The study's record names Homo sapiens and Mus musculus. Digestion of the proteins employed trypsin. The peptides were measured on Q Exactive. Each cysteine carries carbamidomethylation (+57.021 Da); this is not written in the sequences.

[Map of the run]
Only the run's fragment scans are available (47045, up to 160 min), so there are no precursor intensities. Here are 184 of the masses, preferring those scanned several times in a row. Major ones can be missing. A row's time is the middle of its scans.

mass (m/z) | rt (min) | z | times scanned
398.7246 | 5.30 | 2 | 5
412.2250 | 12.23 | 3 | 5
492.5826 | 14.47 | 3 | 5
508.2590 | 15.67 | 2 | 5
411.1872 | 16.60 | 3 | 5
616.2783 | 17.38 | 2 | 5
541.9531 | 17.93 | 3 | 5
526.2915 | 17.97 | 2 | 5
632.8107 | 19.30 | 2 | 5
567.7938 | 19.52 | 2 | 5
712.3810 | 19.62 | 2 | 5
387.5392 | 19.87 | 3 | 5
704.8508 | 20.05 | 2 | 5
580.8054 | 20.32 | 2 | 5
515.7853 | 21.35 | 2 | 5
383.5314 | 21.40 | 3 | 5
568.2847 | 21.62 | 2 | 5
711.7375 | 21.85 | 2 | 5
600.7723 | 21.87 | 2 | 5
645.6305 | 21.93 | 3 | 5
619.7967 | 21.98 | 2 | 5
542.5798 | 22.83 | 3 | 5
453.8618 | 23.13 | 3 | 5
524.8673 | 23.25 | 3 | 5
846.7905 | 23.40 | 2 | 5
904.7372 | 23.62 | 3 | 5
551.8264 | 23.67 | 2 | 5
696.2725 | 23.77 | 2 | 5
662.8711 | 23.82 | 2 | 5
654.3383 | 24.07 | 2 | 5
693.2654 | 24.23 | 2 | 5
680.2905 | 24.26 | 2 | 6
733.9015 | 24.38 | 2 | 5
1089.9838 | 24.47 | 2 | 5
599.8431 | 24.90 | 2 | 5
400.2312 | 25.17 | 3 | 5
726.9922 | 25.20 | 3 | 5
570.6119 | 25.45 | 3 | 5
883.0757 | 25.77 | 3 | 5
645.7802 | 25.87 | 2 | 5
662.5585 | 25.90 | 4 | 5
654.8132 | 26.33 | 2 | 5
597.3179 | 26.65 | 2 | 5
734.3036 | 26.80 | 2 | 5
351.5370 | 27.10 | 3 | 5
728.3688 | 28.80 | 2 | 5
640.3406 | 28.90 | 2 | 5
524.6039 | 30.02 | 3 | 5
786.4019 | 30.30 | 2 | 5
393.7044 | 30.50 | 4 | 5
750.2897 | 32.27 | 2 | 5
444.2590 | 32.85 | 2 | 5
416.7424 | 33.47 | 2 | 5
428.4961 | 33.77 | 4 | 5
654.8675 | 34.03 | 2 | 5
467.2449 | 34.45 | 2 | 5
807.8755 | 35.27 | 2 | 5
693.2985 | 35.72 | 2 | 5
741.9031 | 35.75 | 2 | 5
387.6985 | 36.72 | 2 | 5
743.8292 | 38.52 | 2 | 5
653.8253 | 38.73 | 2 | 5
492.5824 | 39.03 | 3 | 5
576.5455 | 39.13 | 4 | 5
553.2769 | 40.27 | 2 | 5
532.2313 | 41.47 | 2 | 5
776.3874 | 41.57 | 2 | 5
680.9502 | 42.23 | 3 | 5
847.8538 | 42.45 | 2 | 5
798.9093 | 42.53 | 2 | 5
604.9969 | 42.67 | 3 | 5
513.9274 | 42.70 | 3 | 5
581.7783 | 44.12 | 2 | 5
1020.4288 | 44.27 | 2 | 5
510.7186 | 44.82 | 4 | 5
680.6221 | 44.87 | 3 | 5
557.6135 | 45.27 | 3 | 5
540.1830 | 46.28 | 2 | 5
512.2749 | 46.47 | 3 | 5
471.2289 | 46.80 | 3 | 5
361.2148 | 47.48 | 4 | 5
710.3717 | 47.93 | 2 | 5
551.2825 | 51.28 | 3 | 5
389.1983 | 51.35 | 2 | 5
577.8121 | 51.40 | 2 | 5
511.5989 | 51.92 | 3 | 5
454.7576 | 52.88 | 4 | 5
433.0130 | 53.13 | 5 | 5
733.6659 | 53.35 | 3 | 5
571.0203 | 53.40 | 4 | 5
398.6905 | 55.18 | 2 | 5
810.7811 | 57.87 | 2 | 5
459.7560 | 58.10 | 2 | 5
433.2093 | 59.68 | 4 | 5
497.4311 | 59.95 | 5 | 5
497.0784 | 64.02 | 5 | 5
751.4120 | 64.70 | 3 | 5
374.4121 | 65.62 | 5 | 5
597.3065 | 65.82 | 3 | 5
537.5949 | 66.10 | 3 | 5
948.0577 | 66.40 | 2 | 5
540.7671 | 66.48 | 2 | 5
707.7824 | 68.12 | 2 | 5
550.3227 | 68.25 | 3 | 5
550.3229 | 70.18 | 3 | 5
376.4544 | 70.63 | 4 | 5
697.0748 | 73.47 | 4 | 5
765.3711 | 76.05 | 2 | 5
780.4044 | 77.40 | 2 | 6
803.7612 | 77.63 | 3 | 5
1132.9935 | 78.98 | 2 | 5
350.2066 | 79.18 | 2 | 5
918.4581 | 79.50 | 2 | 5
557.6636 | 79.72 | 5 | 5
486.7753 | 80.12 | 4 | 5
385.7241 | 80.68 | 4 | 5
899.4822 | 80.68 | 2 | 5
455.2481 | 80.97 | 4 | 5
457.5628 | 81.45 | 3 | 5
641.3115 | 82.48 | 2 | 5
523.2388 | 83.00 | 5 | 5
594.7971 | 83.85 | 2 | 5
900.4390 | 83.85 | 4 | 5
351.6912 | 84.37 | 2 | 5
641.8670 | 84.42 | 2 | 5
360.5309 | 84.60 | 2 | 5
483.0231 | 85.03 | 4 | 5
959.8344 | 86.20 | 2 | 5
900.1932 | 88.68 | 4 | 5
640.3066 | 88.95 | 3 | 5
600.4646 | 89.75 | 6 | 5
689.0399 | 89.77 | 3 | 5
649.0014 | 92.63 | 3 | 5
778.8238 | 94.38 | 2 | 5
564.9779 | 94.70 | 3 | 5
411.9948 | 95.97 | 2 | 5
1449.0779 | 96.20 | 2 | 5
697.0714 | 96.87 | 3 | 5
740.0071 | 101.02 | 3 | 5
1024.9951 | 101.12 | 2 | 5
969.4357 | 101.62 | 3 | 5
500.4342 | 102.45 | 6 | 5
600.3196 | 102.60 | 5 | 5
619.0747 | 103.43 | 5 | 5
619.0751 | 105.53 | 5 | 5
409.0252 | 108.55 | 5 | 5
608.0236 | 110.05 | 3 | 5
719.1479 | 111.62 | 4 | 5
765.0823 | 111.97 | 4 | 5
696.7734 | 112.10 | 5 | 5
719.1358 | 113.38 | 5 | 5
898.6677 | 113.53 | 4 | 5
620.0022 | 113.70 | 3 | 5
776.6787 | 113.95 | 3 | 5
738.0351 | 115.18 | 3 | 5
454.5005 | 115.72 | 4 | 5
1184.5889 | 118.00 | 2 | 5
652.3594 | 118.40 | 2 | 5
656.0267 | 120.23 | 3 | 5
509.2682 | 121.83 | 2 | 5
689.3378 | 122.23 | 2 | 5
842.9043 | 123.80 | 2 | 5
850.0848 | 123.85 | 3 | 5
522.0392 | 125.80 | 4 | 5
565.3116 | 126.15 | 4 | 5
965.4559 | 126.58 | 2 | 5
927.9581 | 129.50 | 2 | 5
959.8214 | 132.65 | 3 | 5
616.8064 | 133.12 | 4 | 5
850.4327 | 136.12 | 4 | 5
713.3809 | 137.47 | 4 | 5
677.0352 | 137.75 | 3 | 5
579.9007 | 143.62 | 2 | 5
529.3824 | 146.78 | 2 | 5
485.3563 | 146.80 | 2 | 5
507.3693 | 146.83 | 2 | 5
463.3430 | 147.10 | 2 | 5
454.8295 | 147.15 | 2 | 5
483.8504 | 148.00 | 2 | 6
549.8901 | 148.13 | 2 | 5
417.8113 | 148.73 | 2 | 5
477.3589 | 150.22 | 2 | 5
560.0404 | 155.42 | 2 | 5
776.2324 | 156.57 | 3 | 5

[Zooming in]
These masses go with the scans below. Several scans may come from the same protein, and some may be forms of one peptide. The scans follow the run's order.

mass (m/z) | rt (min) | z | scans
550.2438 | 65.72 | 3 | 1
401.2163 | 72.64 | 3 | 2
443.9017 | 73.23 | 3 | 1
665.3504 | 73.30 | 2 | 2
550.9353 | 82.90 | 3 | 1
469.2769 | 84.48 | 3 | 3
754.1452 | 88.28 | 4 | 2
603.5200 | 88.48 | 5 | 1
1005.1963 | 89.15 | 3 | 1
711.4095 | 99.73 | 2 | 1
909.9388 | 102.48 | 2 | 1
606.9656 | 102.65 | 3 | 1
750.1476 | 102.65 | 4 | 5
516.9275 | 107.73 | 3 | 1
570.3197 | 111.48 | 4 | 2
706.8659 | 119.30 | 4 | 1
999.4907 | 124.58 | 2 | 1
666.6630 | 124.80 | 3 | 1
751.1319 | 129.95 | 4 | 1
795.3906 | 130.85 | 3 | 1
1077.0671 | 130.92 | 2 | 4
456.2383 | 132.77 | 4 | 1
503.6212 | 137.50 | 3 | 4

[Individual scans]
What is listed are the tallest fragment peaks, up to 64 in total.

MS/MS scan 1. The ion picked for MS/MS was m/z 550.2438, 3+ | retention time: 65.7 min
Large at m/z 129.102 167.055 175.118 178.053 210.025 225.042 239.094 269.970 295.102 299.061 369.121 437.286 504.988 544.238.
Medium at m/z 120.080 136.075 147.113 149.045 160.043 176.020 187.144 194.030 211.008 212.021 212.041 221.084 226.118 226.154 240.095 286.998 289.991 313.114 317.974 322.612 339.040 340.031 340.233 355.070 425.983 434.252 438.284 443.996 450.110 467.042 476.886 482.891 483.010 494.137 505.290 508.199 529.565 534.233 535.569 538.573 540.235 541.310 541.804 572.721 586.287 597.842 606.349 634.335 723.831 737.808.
Candidate: SDTSSKEIEEAMKR plus a calcium ion in place of two protons (+37.947 Da), site not determined - tentative, 40%
Assigned peaks: 175.118 is y_1; 434.252 is y_3; 482.891 is y_12+++; 505.290 is y_4; 508.199 is b_9++; 544.238 is prec-H2O+++; 572.721 is b_10++; 586.287 is y_9++; 634.335 is y_5; 723.831 is y_12++; 737.808 is b_13++

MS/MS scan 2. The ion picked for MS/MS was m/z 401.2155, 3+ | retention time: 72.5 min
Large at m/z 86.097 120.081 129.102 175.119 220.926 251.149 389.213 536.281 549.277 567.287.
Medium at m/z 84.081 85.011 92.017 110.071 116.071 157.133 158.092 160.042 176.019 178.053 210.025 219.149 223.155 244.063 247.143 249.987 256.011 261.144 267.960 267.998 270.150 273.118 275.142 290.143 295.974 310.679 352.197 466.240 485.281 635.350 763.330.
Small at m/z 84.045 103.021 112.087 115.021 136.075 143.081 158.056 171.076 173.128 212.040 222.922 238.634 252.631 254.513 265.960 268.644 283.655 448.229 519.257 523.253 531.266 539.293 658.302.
Candidate: HLTNTVFVDR - firm, 99%
Assigned peaks: 86.097 is immonium L/I; 110.071 is immonium H; 112.087 is immonium R-NH3; 120.081 is immonium F; 158.092 is y_1-NH3; 175.119 is y_1; 219.149 is internal-VF-CO; 223.155 is a_2; 247.143 is internal-VF; 251.149 is b_2; 268.644 is y_4++; 273.118 is y_2-NH3; 275.142 is b_5-H2O++; 290.143 is y_2; 352.197 is b_3; 389.213 is y_3; 448.229 is b_4-H2O; 466.240 is b_4; 519.257 is y_4-NH3; 536.281 is y_4; 539.293 is a_5; 549.277 is b_5-H2O; 567.287 is b_5; 635.350 is y_5

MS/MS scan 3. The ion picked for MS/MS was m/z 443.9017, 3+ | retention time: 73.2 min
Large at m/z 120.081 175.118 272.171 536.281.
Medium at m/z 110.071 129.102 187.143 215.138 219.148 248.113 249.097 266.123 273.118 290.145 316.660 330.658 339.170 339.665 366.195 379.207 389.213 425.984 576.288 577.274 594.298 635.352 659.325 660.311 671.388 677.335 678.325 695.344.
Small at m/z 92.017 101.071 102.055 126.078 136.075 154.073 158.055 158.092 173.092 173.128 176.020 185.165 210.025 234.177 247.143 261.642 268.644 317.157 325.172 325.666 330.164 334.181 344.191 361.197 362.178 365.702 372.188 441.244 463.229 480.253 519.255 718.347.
Against scan 2, this peptide measures about 128.06 Da heavier. Shared peaks include that scan's y_1, y_2, y_3, y_4, y_4++ and y_5. Moved by the same mass: that scan's b_2 to 379.207 (b_3 here), b_3 to 480.253 (b_4 here), b_4 to 594.298 (b_5 here), b_5 to 695.344 (b_6 here).
Candidate: QHLTNTVFVDR - firm, 99%
Assigned peaks: 101.071 is a_1; 110.071 is immonium H; 120.081 is immonium F; 158.092 is y_1-NH3; 175.118 is y_1; 187.143 is internal-LT-CO; 215.138 is internal-LT; 219.148 is internal-VF-CO; 247.143 is internal-VF; 248.113 is b_2-H2O; 249.097 is b_2-NH3; 266.123 is b_2; 268.644 is y_4++; 273.118 is y_2-NH3; 290.145 is y_2; 339.170 is b_6-H2O++; 339.665 is b_6-NH3++; 361.197 is b_3-H2O; 362.178 is b_3-NH3; 372.188 is y_3-NH3; 379.207 is b_3; 389.213 is y_3; 463.229 is b_4-NH3; 480.253 is b_4; 519.255 is y_4-NH3; 536.281 is y_4; 576.288 is b_5-H2O; 577.274 is b_5-NH3; 594.298 is b_5; 635.352 is y_5; 677.335 is b_6-H2O; 678.325 is b_6-NH3; 695.344 is b_6

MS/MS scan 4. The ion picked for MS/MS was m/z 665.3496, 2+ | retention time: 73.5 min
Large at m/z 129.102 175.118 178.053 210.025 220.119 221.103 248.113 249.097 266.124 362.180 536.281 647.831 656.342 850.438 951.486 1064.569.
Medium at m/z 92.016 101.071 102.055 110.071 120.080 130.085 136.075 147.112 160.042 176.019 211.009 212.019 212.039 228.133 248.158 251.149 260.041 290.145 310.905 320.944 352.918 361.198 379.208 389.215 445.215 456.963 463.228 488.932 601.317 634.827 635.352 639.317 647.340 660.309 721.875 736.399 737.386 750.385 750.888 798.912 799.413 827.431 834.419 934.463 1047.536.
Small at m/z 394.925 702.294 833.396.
The same neutral mass as scan 3, at another charge and at about the same time. The peaks in common include that scan's b_2, b_3, y_1, y_2, y_3, y_4 and y_5.
Candidate: QHLTNTVFVDR - firm, 99%
Assigned peaks: 101.071 is a_1; 110.071 is immonium H; 120.080 is immonium F; 175.118 is y_1; 248.113 is b_2-H2O; 249.097 is b_2-NH3; 251.149 is internal-HL; 266.124 is b_2; 290.145 is y_2; 361.198 is b_3-H2O; 362.180 is b_3-NH3; 379.208 is b_3; 389.215 is y_3; 463.228 is b_4-NH3; 536.281 is y_4; 601.317 is y_10++; 635.352 is y_5; 656.342 is prec-H2O++; 736.399 is y_6; 850.438 is y_7; 934.463 is y_8-NH3; 951.486 is y_8; 1047.536 is y_9-NH3; 1064.569 is y_9

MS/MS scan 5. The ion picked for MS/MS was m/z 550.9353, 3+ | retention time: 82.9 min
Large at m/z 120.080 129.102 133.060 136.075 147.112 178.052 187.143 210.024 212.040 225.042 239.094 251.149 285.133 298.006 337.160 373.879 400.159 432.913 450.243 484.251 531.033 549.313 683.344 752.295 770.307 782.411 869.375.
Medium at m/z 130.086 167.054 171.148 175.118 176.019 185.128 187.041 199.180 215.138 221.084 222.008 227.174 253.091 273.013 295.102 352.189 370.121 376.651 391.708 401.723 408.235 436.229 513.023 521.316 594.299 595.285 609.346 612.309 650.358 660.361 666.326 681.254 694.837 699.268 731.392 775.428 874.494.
Candidate: FHDPDSAVVAQHLTN - firm, 99%
Assigned peaks: 120.080 is immonium F; 133.060 is y_1; 285.133 is b_2; 337.160 is internal-AQH; 376.651 is b_7-H2O++; 391.708 is y_7++; 400.159 is b_3; 436.229 is internal-VAQH; 450.243 is internal-AQHL; 484.251 is y_4; 594.299 is y_5-H2O; 595.285 is y_5-NH3; 612.309 is y_5; 681.254 is b_6-H2O; 683.344 is y_6; 699.268 is b_6; 752.295 is b_7-H2O; 770.307 is b_7; 782.411 is y_7; 869.375 is b_8

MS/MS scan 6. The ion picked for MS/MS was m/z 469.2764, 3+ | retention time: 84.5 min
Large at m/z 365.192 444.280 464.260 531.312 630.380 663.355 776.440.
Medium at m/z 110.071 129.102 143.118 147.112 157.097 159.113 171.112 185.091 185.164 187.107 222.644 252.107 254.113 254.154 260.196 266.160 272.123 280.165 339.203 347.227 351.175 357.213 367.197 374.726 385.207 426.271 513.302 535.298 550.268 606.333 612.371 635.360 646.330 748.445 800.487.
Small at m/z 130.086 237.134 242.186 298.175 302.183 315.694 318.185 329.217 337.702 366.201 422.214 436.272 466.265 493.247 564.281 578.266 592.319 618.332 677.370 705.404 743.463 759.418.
Candidate: LNHVAAGLVSPSLK - firm, 99%
Assigned peaks: 110.071 is immonium H; 129.102 is y_1-H2O; 130.086 is y_1-NH3; 143.118 is internal-VA-CO; 147.112 is y_1; 157.097 is internal-SP-CO; 159.113 is internal-VS-CO; 171.112 is internal-VA; 185.091 is internal-SP; 187.107 is internal-VS; 222.644 is y_4++; 237.134 is internal-HV; 242.186 is y_2-H2O; 252.107 is internal-NH; 254.113 is internal-SPS-H2O; 260.196 is y_2; 266.160 is y_5++; 272.123 is internal-SPS; 280.165 is internal-PSL-H2O; 298.175 is internal-PSL; 315.694 is y_6++; 329.217 is y_3-H2O; 347.227 is y_3; 351.175 is internal-NHV; 357.213 is internal-GLVS; 365.192 is b_3; 385.207 is internal-SPSL; 422.214 is internal-NHVA; 426.271 is y_4-H2O; 444.280 is y_4; 464.260 is b_4; 513.302 is y_5-H2O; 531.312 is y_5; 535.298 is b_5; 606.333 is b_6; 612.371 is y_6-H2O; 630.380 is y_6; 635.360 is a_7; 646.330 is b_7-NH3; 663.355 is b_7; 743.463 is y_7; 748.445 is a_8; 759.418 is b_8-NH3; 776.440 is b_8; 800.487 is y_8

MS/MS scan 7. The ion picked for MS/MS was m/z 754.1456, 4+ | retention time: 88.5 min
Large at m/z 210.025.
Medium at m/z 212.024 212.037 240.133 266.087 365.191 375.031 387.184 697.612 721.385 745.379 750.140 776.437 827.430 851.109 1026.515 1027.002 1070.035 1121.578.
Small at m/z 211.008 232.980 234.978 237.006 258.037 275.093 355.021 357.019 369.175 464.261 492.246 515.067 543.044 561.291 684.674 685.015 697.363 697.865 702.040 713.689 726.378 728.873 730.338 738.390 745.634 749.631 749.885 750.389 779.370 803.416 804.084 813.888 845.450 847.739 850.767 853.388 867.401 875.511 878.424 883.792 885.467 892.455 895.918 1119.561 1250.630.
Relative to scan 6, this peptide measures about 1607.75 Da heavier. Recurring here: that scan's b_3, b_4 and b_8. Moved by the same mass, divided by the ion's charge: scan 6's y_4++ to 1026.515 (y_18++ here), y_5++ to 1070.035 (y_19++ here), y_6++ to 1119.561 (y_20++ here).
Candidate: LNHVAAGLVSPSLKSDTSSKEIEEAM[Oxidation]KR - good, 90%
Assigned peaks: 365.191 is b_3; 464.261 is b_4; 684.674 is y_18+++; 697.363 is y_26++++; 697.612 is y_26++++ isotope; 697.865 is y_26++++ 2nd isotope; 713.689 is y_19+++; 749.631 is prec-H2O++++; 749.885 is prec-NH3++++; 750.140 is prec-NH3++++ isotope; 750.389 is prec-NH3++++ 2nd isotope; 776.437 is b_8; 779.370 is y_6; 803.416 is y_22+++; 813.888 is y_14++; 850.767 is y_24+++; 851.109 is y_24+++ isotope; 875.511 is b_9; 883.792 is y_25+++; 892.455 is y_7; 1026.515 is y_18++; 1070.035 is y_19++; 1119.561 is y_20++

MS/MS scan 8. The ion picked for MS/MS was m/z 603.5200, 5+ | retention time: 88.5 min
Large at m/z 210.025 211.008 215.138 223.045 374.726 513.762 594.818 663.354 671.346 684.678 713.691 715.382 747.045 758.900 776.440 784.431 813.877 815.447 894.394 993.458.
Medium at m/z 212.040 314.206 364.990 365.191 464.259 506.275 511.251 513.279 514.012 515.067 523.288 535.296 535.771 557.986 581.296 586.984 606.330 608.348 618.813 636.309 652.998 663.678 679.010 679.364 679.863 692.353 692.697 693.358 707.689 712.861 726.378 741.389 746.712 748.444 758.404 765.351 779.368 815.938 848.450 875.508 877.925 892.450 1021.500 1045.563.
Same neutral mass as scan 7, at another charge and at about the same time. The peaks in common include scan 7's b_4, b_8, b_9, y_6, y_7, y_14++, y_18+++ and y_19+++.
Candidate: LNHVAAGLVSPSLKSDTSSKEIEEAM[Oxidation]KR - firm, 99%
Assigned peaks: 365.191 is b_3; 464.259 is b_4; 511.251 is y_8++; 535.296 is b_5; 606.330 is b_6; 618.813 is y_10++; 663.354 is b_7; 684.678 is y_18+++; 712.861 is y_12++; 713.691 is y_19+++; 746.712 is y_20+++; 747.045 is y_20+++ isotope; 748.444 is a_8; 776.440 is b_8; 779.368 is y_6; 813.877 is y_14++; 875.508 is b_9; 877.925 is y_15++; 892.450 is y_7; 1021.500 is y_8

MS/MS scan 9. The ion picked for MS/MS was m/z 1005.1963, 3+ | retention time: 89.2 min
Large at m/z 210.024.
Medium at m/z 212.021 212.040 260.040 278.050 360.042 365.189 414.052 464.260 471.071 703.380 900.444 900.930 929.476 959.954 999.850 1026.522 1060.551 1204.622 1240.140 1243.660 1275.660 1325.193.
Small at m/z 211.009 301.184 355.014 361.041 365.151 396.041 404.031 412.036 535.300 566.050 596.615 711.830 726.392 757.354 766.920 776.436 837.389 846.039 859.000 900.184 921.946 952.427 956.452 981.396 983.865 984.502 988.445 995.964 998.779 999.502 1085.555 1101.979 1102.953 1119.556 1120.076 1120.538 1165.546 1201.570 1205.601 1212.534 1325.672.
The same neutral mass as scan 8, in a different charge state. Recurring here: that scan's b_3, b_4, b_5 and b_8.
Candidate: LNHVAAGLVSPSLKSDTSSKEIEEAM[Oxidation]KR - tentative, 60%
Assigned peaks: 365.189 is b_3; 464.260 is b_4; 535.300 is b_5; 776.436 is b_8; 983.865 is prec-CH4SO+++; 999.502 is prec-NH3+++; 1026.522 is y_18++; 1119.556 is y_20++; 1204.622 is y_22++; 1240.140 is y_23++; 1243.660 is y_24-CH4SO++; 1275.660 is y_24++; 1325.193 is y_25++

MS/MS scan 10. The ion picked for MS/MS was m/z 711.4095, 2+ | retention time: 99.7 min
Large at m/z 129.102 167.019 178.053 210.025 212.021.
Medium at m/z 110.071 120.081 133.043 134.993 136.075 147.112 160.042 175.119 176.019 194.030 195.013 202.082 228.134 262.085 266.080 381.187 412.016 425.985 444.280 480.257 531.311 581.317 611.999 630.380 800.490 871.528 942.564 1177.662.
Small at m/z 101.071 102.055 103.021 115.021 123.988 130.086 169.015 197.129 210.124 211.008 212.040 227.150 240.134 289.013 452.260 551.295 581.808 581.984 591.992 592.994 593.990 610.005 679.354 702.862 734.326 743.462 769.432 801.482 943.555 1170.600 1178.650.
Relative to scan 6, this peptide measures about 16.00 Da heavier. The peaks in common include scan 6's y_1, y_4, y_5, y_6, y_7 and y_8. Moved by the same mass: that scan's b_3 to 381.187, b_4 to 480.257, b_5 to 551.295, b_7 to 679.354.
Candidate: LNH[Oxidation]VAAGLVSPSLK - good, 90%
Assigned peaks: 110.071 is immonium H; 129.102 is y_1-H2O; 130.086 is y_1-NH3; 147.112 is y_1; 210.124 is b_2-H2O; 228.134 is b_2; 381.187 is b_3; 444.280 is y_4; 452.260 is a_4; 480.257 is b_4; 531.311 is y_5; 551.295 is b_5; 581.808 is b_12++; 630.380 is y_6; 679.354 is b_7; 743.462 is y_7; 800.490 is y_8; 871.528 is y_9; 942.564 is y_10; 1177.662 is y_12-NH3

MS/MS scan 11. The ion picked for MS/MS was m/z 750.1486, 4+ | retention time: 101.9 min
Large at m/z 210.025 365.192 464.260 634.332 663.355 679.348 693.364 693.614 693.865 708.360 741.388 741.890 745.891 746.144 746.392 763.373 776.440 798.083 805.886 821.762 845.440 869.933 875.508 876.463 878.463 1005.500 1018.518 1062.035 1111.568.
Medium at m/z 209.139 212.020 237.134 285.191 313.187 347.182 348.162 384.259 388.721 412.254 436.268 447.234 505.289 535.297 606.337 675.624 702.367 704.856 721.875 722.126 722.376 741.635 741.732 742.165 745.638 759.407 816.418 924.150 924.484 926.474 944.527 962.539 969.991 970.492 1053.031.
Compared with scan 7, this peptide measures about 15.99 Da lighter. Recurring here: that scan's b_3, b_4, b_8 and b_9. Shifted by that mass, divided by the ion's charge: scan 7's y_6 to 763.373, y_7 to 876.463, y_14++ to 805.886, y_18++ to 1018.518, y_18+++ to 679.348.
Candidate: LNHVAAGLVSPSLKSDTSSKEIEEAMKR - firm, 99%
Assigned peaks: 209.139 is internal-HV-CO; 237.134 is internal-HV; 313.187 is internal-AAGL; 347.182 is b_3-H2O; 348.162 is b_3-NH3; 365.192 is b_3; 388.721 is b_8++; 436.268 is a_4; 447.234 is b_4-NH3; 464.260 is b_4; 505.289 is y_4; 535.297 is b_5; 606.337 is b_6; 634.332 is y_5; 663.355 is b_7; 679.348 is y_18+++; 693.364 is y_26++++; 693.614 is y_26++++ isotope; 693.865 is y_26++++ 2nd isotope; 704.856 is y_12++; 708.360 is y_19+++; 721.875 is y_27++++; 722.126 is y_27++++ isotope; 722.376 is y_27++++ 2nd isotope; 741.388 is y_20+++; 745.638 is prec-H2O++++; 745.891 is prec-NH3++++; 746.144 is prec-NH3++++ isotope; 746.392 is prec-NH3++++ 2nd isotope; 759.407 is b_8-NH3; 763.373 is y_6; 776.440 is b_8; 798.083 is y_22+++; 805.886 is y_14++; 821.762 is y_23+++; 845.440 is y_24+++; 869.933 is y_15++; 875.508 is b_9; 876.463 is y_7; 878.463 is y_25+++; 924.150 is y_26+++; 924.484 is b_19-NH3++; 926.474 is y_16++; 944.527 is b_10-H2O; 962.539 is b_10; 969.991 is y_17++; 970.492 is y_17++ isotope; 1005.500 is y_8; 1018.518 is y_18++; 1062.035 is y_19++; 1111.568 is y_20++

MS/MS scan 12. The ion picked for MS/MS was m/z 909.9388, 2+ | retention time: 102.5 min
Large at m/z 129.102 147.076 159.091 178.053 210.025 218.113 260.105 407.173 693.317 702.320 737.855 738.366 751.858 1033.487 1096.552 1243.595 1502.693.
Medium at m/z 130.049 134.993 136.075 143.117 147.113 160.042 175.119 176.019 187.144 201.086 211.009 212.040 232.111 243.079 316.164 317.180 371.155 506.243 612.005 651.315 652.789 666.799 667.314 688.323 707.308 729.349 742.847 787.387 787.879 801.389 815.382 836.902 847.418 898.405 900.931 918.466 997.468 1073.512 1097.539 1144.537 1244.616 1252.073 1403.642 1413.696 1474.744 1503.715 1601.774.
Candidate: VCFVKFHDPDSAVVAQ - good, 90%
Assigned peaks: 130.049 is y_1-NH3; 147.076 is y_1; 201.086 is y_2-NH3; 218.113 is y_2; 232.111 is a_2; 260.105 is b_2; 317.180 is y_3; 371.155 is internal-PDSA; 407.173 is b_3; 506.243 is b_4; 666.799 is b_11++; 693.317 is b_12-H2O++; 702.320 is b_12++; 742.847 is b_13-H2O++; 751.858 is b_13++; 801.389 is b_14++; 836.902 is b_15++; 900.931 is prec-H2O++; 918.466 is b_7; 1033.487 is b_8; 1403.642 is b_12; 1502.693 is b_13; 1601.774 is b_14

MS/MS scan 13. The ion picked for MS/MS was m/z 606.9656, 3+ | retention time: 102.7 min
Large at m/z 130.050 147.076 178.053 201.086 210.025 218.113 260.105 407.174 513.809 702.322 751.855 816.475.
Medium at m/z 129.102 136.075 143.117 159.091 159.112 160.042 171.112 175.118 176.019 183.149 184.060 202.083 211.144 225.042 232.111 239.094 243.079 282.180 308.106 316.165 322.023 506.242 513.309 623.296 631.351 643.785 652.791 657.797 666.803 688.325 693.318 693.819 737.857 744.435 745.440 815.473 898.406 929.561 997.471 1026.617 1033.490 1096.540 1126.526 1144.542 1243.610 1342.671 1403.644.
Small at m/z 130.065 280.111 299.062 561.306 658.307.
Same neutral mass as scan 12, in a different charge state and at about the same time. The peaks in common include that scan's b_4, b_8, b_11++, b_12, b_12++, b_13++, y_1 and y_2.
Candidate: VCFVKFHDPDSAVVAQ - firm, 99%
Assigned peaks: 130.050 is y_1-NH3; 143.117 is internal-AV-CO; 147.076 is y_1; 171.112 is internal-AV; 201.086 is y_2-NH3; 218.113 is y_2; 232.111 is a_2; 260.105 is b_2; 280.111 is internal-CF-CO; 308.106 is internal-CF; 407.174 is b_3; 506.242 is b_4; 657.797 is b_11-H2O++; 666.803 is b_11++; 693.318 is b_12-H2O++; 693.819 is b_12-H2O++ isotope; 702.322 is b_12++; 751.855 is b_13++; 1033.490 is b_8; 1403.644 is b_12

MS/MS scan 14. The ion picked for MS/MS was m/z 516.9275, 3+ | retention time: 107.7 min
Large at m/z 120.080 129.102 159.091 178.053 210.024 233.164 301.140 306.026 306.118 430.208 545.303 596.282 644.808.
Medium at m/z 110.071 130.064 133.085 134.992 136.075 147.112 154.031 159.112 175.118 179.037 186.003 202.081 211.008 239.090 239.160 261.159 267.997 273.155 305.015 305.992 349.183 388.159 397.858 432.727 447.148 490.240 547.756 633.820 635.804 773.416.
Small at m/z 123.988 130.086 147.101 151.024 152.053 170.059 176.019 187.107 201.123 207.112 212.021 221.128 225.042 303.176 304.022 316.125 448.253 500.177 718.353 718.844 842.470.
Candidate: LFPPDDSPLPVSSR plus a sodium ion in place of a proton (+21.982 Da), site not determined - good, 90%
Assigned peaks: 120.080 is immonium F; 175.118 is y_1; 233.164 is a_2; 261.159 is b_2; 273.155 is y_5++; 349.183 is y_3; 397.858 is y_11+++; 430.208 is y_12+++; 447.148 is internal-PPDD[Cation:Na]; 448.253 is y_4; 490.240 is y_9++; 545.303 is y_5; 547.756 is y_10++; 596.282 is y_11++; 635.804 is y_12-H2O++; 644.808 is y_12++; 842.470 is y_8

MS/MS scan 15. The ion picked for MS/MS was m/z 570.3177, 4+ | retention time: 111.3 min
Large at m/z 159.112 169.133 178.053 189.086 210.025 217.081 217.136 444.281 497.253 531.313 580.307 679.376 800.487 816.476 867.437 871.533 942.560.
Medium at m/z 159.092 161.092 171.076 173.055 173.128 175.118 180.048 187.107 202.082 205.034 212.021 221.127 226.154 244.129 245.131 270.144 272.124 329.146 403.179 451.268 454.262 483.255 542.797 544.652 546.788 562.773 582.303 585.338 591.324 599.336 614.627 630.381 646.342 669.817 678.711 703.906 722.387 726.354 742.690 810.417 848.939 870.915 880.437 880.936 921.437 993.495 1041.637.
Compared with scan 6, the neutral mass is about 872.43 Da heavier. The peaks in common include scan 6's y_4, y_5, y_6 and y_8.
Candidate: LMSTVDPKLN[Deamidated]HVAAGLVSPSLK - good, 90%
Assigned peaks: 217.136 is a_2; 245.131 is b_2; 272.124 is internal-SPS; 403.179 is internal-STVD; 444.281 is y_4; 454.262 is internal-DPKL; 531.313 is y_5; 544.652 is y_16+++; 591.324 is internal-PKLN[Deamidated]H; 630.381 is y_6; 678.711 is y_20+++; 703.906 is y_14++; 722.387 is y_21+++; 726.354 is b_7-H2O; 800.487 is y_8; 816.476 is y_16++; 942.560 is y_10; 1041.637 is y_11

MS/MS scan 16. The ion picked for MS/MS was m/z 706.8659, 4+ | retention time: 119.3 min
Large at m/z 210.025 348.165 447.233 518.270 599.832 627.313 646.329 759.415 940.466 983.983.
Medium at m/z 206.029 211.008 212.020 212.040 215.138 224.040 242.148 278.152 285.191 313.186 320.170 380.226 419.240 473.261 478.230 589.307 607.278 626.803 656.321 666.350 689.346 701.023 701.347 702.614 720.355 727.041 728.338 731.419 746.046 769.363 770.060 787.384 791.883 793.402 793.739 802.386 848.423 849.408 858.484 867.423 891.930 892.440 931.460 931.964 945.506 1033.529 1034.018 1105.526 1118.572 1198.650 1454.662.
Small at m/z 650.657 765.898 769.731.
Candidate: LN[Ammonia-loss]HVAAGLVSPSLKSDTSSKEIEEAMK - fair, 70%
Assigned peaks: 242.148 is internal-VAA; 278.152 is y_2; 313.186 is internal-AAGL; 320.170 is a_3; 348.165 is b_3; 419.240 is a_4; 447.233 is b_4; 473.261 is b_10++; 478.230 is y_4; 518.270 is b_5; 589.307 is b_6; 607.278 is y_5; 626.803 is y_11++; 627.313 is y_17+++; 646.329 is b_7; 656.321 is y_18+++; 689.346 is y_19+++; 702.614 is prec-NH3++++; 720.355 is y_6; 727.041 is y_20+++; 731.419 is a_8; 746.046 is y_21+++; 759.415 is b_8; 769.731 is y_22+++; 770.060 is y_22+++ isotope; 791.883 is y_14++; 793.402 is y_23+++; 793.739 is y_23+++ isotope; 848.423 is y_15++; 849.408 is y_7; 858.484 is b_9; 891.930 is y_16++; 931.460 is y_17-H2O++; 931.964 is y_17-NH3++; 940.466 is y_17++; 945.506 is b_10; 983.983 is y_18++; 1033.529 is y_19++; 1118.572 is y_21++; 1454.662 is y_13

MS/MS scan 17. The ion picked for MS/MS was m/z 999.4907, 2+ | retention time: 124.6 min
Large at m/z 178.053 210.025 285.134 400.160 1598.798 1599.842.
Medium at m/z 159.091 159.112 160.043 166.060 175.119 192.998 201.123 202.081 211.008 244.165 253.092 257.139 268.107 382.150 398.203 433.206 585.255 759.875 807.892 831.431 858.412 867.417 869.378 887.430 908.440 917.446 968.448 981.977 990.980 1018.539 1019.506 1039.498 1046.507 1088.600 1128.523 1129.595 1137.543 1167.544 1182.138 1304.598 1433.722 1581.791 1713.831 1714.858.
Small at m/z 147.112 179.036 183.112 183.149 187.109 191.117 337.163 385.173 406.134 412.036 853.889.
Against scan 5, this peptide measures about 347.18 Da heavier. The peaks in common include that scan's b_2, b_3 and b_8. Moved by the same mass: scan 5's y_4 to 831.431 (y_7 here), y_7 to 1129.595 (y_10 here).
Candidate: FHDPDSAVVAQHLTNTVF - firm, 99%
Assigned peaks: 183.112 is internal-TV-H2O; 201.123 is internal-TV; 253.092 is internal-HD; 257.139 is a_2; 285.134 is b_2; 337.163 is internal-AQH; 382.150 is b_3-H2O; 400.160 is b_3; 759.875 is b_14++; 807.892 is b_15-H2O++; 831.431 is y_7; 858.412 is b_16-H2O++; 867.417 is b_16++; 869.378 is b_8; 908.440 is b_17-NH3++; 917.446 is y_17-NH3++; 968.448 is b_9; 990.980 is prec-NH3++; 1039.498 is b_10; 1129.595 is y_10; 1167.544 is b_11; 1304.598 is b_12; 1581.791 is y_15-NH3; 1598.798 is y_15; 1713.831 is y_16

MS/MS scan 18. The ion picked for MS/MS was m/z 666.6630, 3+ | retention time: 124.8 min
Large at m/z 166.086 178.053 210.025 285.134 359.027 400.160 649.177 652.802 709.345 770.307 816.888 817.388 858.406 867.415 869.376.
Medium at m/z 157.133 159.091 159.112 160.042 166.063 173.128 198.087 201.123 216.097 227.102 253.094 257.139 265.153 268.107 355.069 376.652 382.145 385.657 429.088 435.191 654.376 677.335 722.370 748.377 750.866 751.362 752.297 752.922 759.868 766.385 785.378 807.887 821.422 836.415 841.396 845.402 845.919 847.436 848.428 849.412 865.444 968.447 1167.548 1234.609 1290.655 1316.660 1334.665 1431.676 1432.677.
Same neutral mass as scan 17, in a different charge state and at about the same time. Recurring here: that scan's b_2, b_3, b_8, b_9, b_11, b_14++ and b_16++.
Candidate: FHDPDSAVVAQHLTNTVF - firm, 99%
Assigned peaks: 166.086 is y_1; 173.128 is internal-TV-CO; 198.087 is internal-TN-H2O; 201.123 is internal-TV; 216.097 is internal-TN; 253.094 is internal-HD; 257.139 is a_2; 265.153 is y_2; 285.134 is b_2; 376.652 is b_7-H2O++; 385.657 is b_7++; 400.160 is b_3; 435.191 is b_8++; 652.802 is b_12++; 709.345 is b_13++; 750.866 is b_14-H2O++; 751.362 is b_14-H2O++ isotope; 752.297 is b_7-H2O; 759.868 is b_14++; 770.307 is b_7; 807.887 is b_15-H2O++; 816.888 is b_15++; 817.388 is b_15++ isotope; 858.406 is b_16-H2O++; 867.415 is b_16++; 869.376 is b_8; 968.447 is b_9; 1167.548 is b_11

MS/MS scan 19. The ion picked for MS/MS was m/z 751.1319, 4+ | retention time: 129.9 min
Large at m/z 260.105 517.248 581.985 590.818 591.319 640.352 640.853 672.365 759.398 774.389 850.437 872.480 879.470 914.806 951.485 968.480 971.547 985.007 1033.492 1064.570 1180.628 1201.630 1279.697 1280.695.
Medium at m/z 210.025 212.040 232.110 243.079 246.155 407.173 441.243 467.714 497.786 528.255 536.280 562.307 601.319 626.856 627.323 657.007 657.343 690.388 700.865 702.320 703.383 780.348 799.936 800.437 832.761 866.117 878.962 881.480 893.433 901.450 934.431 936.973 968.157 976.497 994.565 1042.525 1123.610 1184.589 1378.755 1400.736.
Against scan 13, this peptide measures about 1182.62 Da heavier. Recurring here: that scan's b_2, b_3, b_8 and b_12++. Shifted by that mass: that scan's y_2 to 1400.736 (y_12 here).
Candidate: VCFVKFHDPDSAVVAQHLTNTVFVDR - firm, 99%
Assigned peaks: 232.110 is a_2; 260.105 is b_2; 407.173 is b_3; 517.248 is b_8++; 528.255 is internal-KFHD; 536.280 is y_4; 601.319 is y_10++; 657.007 is y_18+++; 657.343 is y_18+++ isotope; 700.865 is y_12++; 702.320 is b_12++; 799.936 is y_14++; 800.437 is y_14++ isotope; 832.761 is y_22+++; 850.437 is y_7; 878.962 is y_16++; 879.470 is y_16++ isotope; 914.806 is y_24+++; 951.485 is y_8; 968.157 is y_25+++; 976.497 is y_18-NH3++; 985.007 is y_18++; 1033.492 is b_8; 1042.525 is y_19++; 1064.570 is y_9; 1184.589 is y_21++; 1201.630 is y_10; 1400.736 is y_12
Apparently also in the isolation window: LLSRPQDALEGVVLSPSLEAR (3+), giving 246.155 is y_2; 672.365 is y_6; 759.398 is y_7; 872.480 is y_8; 881.480 is b_8; 971.547 is y_9; 994.565 is b_9; 1123.610 is b_10; 1180.628 is b_11; 1279.697 is b_12; 1378.755 is b_13

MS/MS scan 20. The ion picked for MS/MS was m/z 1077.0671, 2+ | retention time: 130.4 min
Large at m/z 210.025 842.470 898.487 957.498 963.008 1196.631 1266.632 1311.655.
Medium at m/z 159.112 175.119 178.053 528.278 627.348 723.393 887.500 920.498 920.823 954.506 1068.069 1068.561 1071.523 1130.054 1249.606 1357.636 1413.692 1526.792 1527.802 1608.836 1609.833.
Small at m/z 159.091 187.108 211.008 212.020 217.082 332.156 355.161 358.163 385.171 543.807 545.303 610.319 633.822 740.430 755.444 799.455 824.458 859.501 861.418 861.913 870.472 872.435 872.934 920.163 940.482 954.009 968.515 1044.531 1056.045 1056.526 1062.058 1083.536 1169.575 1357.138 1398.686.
Relative to scan 14, this peptide measures about 604.36 Da heavier. The peaks in common include scan 14's y_1, y_5 and y_8.
Candidate: IDELRLFPPDDSPLPVSSR - firm, 99%
Assigned peaks: 159.112 is internal-VS-CO; 175.119 is y_1; 187.108 is internal-VS; 332.156 is y_3-NH3; 358.163 is b_3; 528.278 is y_5-NH3; 545.303 is y_5; 610.319 is b_5-NH3; 627.348 is b_5; 633.822 is y_12++; 740.430 is b_6; 755.444 is y_7; 824.458 is y_8-H2O; 842.470 is y_8; 859.501 is a_7; 870.472 is b_7-NH3; 887.500 is b_7; 898.487 is y_16++; 940.482 is y_9-NH3; 954.009 is y_17-H2O++; 954.506 is y_17-NH3++; 957.498 is y_9; 963.008 is y_17++; 1068.069 is prec-H2O++; 1068.561 is prec-NH3++; 1169.575 is y_11; 1196.631 is b_10; 1249.606 is y_12-NH3; 1266.632 is y_12; 1311.655 is b_11; 1398.686 is b_12; 1413.692 is y_13; 1526.792 is y_14; 1527.802 is y_14 isotope; 1608.836 is b_14; 1609.833 is b_14 isotope

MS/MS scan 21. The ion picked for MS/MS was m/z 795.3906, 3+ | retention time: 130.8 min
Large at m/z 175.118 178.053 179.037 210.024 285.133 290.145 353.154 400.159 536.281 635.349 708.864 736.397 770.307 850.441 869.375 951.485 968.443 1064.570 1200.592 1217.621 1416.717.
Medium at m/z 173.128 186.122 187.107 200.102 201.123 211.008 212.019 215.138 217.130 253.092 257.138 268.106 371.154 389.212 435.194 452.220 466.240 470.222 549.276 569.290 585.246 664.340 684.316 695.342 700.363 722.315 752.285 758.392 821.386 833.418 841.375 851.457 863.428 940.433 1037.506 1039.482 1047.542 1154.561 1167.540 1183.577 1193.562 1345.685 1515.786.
Against scan 18, this peptide measures about 386.18 Da heavier. The peaks in common include scan 18's b_2, b_3, b_7, b_8, b_8++, b_9 and b_11.
Candidate: FHDPDSAVVAQH[Oxidation]LTNTVFVDR - good, 90%
Assigned peaks: 173.128 is internal-TV-CO; 175.118 is y_1; 200.102 is internal-AQ; 201.123 is internal-TV; 215.138 is internal-LT; 253.092 is internal-HD; 257.138 is a_2; 285.133 is b_2; 290.145 is y_2; 353.154 is internal-AQH[Oxidation]; 371.154 is internal-PDSA; 389.212 is y_3; 400.159 is b_3; 435.194 is b_8++; 452.220 is internal-VAQH[Oxidation]; 466.240 is internal-AQH[Oxidation]L; 470.222 is internal-PDSAV; 536.281 is y_4; 569.290 is internal-PDSAVV; 635.349 is y_5; 664.340 is y_11-H2O++; 708.864 is y_12++; 736.397 is y_6; 758.392 is y_13++; 770.307 is b_7; 833.418 is y_7-NH3; 841.375 is a_8; 850.441 is y_7; 869.375 is b_8; 951.485 is y_8; 968.443 is b_9; 1039.482 is b_10; 1047.542 is y_9-NH3; 1064.570 is y_9; 1167.540 is b_11; 1200.592 is y_10-NH3; 1217.621 is y_10; 1345.685 is y_11; 1416.717 is y_12; 1515.786 is y_13

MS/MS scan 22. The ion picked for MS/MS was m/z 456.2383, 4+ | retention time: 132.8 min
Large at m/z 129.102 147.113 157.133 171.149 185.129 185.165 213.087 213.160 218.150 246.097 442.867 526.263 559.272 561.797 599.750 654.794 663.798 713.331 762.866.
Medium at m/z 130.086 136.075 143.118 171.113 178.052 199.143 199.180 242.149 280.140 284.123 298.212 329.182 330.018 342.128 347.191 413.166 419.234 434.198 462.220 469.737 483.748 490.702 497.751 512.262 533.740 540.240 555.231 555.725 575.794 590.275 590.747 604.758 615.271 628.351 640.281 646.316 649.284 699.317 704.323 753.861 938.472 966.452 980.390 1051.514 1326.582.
Candidate: ALIVVPYAEGVIPDEAK and a calcium ion in place of two protons (+37.947 Da), position not fixed by the fragments - good, 90%
Assigned peaks: 129.102 is y_1-H2O; 130.086 is y_1-NH3; 136.075 is immonium Y; 147.113 is y_1; 157.133 is a_2; 171.149 is internal-VV-CO; 185.129 is b_2; 185.165 is internal-IV-CO; 199.143 is internal-VV; 213.087 is internal-PD; 213.160 is internal-IV; 218.150 is y_2; 280.140 is y_5++; 298.212 is b_3; 329.182 is y_3-H2O; 342.128 is internal-PDE; 347.191 is y_3; 413.166 is internal-PDEA; 462.220 is y_4; 533.740 is y_10++; 559.272 is y_5; 615.271 is y_11++; 654.794 is y_12-H2O++; 663.798 is y_12++; 704.323 is y_13-H2O++; 713.331 is y_13++; 753.861 is y_14-H2O++; 762.866 is y_14++; 1051.514 is b_10; 1326.582 is y_12

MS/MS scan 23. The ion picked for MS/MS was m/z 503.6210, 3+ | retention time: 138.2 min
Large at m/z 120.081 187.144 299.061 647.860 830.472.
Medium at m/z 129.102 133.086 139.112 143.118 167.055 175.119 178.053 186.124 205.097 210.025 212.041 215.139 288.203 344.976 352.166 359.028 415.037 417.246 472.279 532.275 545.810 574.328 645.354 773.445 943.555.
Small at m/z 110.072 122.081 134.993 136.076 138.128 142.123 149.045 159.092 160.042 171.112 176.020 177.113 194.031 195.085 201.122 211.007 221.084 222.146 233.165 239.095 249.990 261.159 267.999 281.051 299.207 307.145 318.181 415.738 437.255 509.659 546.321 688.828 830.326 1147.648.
Candidate: TLFGFLGKIDELR - firm, 99%
Assigned peaks: 120.081 is immonium F; 143.118 is internal-LG-CO; 171.112 is internal-LG; 175.119 is y_1; 186.124 is internal-GK; 187.144 is a_2; 205.097 is internal-FG; 215.139 is b_2; 233.165 is internal-LF-CO; 261.159 is internal-LF; 288.203 is y_2; 299.207 is internal-LGK; 318.181 is internal-LFG; 352.166 is internal-FGF; 415.738 is y_7++; 417.246 is y_3; 472.279 is y_8++; 532.275 is y_4; 545.810 is y_9++; 574.328 is y_10++; 645.354 is y_5; 647.860 is y_11++; 773.445 is y_6; 830.472 is y_7; 943.555 is y_8; 1147.648 is y_10

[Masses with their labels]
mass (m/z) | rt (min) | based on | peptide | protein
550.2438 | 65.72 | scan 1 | SDTSSKEIEEAMKR with a calcium ion in place of two protons (+37.947 Da) (unlocalised) (only a guess) | SRSF11, if the peptide is right
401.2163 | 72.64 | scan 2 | HLTNTVFVDR | SRSF11
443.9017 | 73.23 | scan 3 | QHLTNTVFVDR | SRSF11
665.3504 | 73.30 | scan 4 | QHLTNTVFVDR | SRSF11
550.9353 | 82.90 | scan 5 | FHDPDSAVVAQHLTN | SRSF11
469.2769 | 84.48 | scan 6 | LNHVAAGLVSPSLK | SRSF11
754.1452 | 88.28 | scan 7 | LNHVAAGLVSPSLKSDTSSKEIEEAM[Oxidation]KR | SRSF11
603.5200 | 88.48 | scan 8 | LNHVAAGLVSPSLKSDTSSKEIEEAM[Oxidation]KR | SRSF11
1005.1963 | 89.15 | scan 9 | LNHVAAGLVSPSLKSDTSSKEIEEAM[Oxidation]KR (uncertain) | SRSF11, if the peptide is right
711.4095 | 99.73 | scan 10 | LNH[Oxidation]VAAGLVSPSLK | SRSF11
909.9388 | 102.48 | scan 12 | VCFVKFHDPDSAVVAQ | SRSF11
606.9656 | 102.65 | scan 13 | VCFVKFHDPDSAVVAQ | SRSF11
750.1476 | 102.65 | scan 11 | LNHVAAGLVSPSLKSDTSSKEIEEAMKR | SRSF11
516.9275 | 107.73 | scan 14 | LFPPDDSPLPVSSR, carrying a sodium ion in place of a proton (+21.982 Da) at an undetermined site | SRSF11
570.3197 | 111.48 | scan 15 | LMSTVDPKLN[Deamidated]HVAAGLVSPSLK | SRSF11
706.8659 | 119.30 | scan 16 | LN[Ammonia-loss]HVAAGLVSPSLKSDTSSKEIEEAMK (uncertain) | SRSF11, if the peptide is right
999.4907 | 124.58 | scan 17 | FHDPDSAVVAQHLTNTVF | SRSF11
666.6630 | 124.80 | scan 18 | FHDPDSAVVAQHLTNTVF | SRSF11
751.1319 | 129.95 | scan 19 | VCFVKFHDPDSAVVAQHLTNTVFVDR | SRSF11
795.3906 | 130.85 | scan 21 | FHDPDSAVVAQH[Oxidation]LTNTVFVDR | SRSF11
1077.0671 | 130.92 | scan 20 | IDELRLFPPDDSPLPVSSR | SRSF11
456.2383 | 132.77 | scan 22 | ALIVVPYAEGVIPDEAK, carrying a calcium ion in place of two protons (+37.947 Da) at an undetermined site | SRSF11
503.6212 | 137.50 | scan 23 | TLFGFLGKIDELR | SRSF11

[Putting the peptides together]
- Scans 2, 3, 4, 5, 6, 7, 8, 10, 11, 12, 13, 14, 15, 17, 18, 19, 20, 21, 22 and 23: 14 peptides of Serine/arginine-rich splicing factor 11 (SRSF11, Q05519). These scans cover residues 51-120 and 190-225 of its 484 residues. Scans 1, 9 and 16 may belong here too.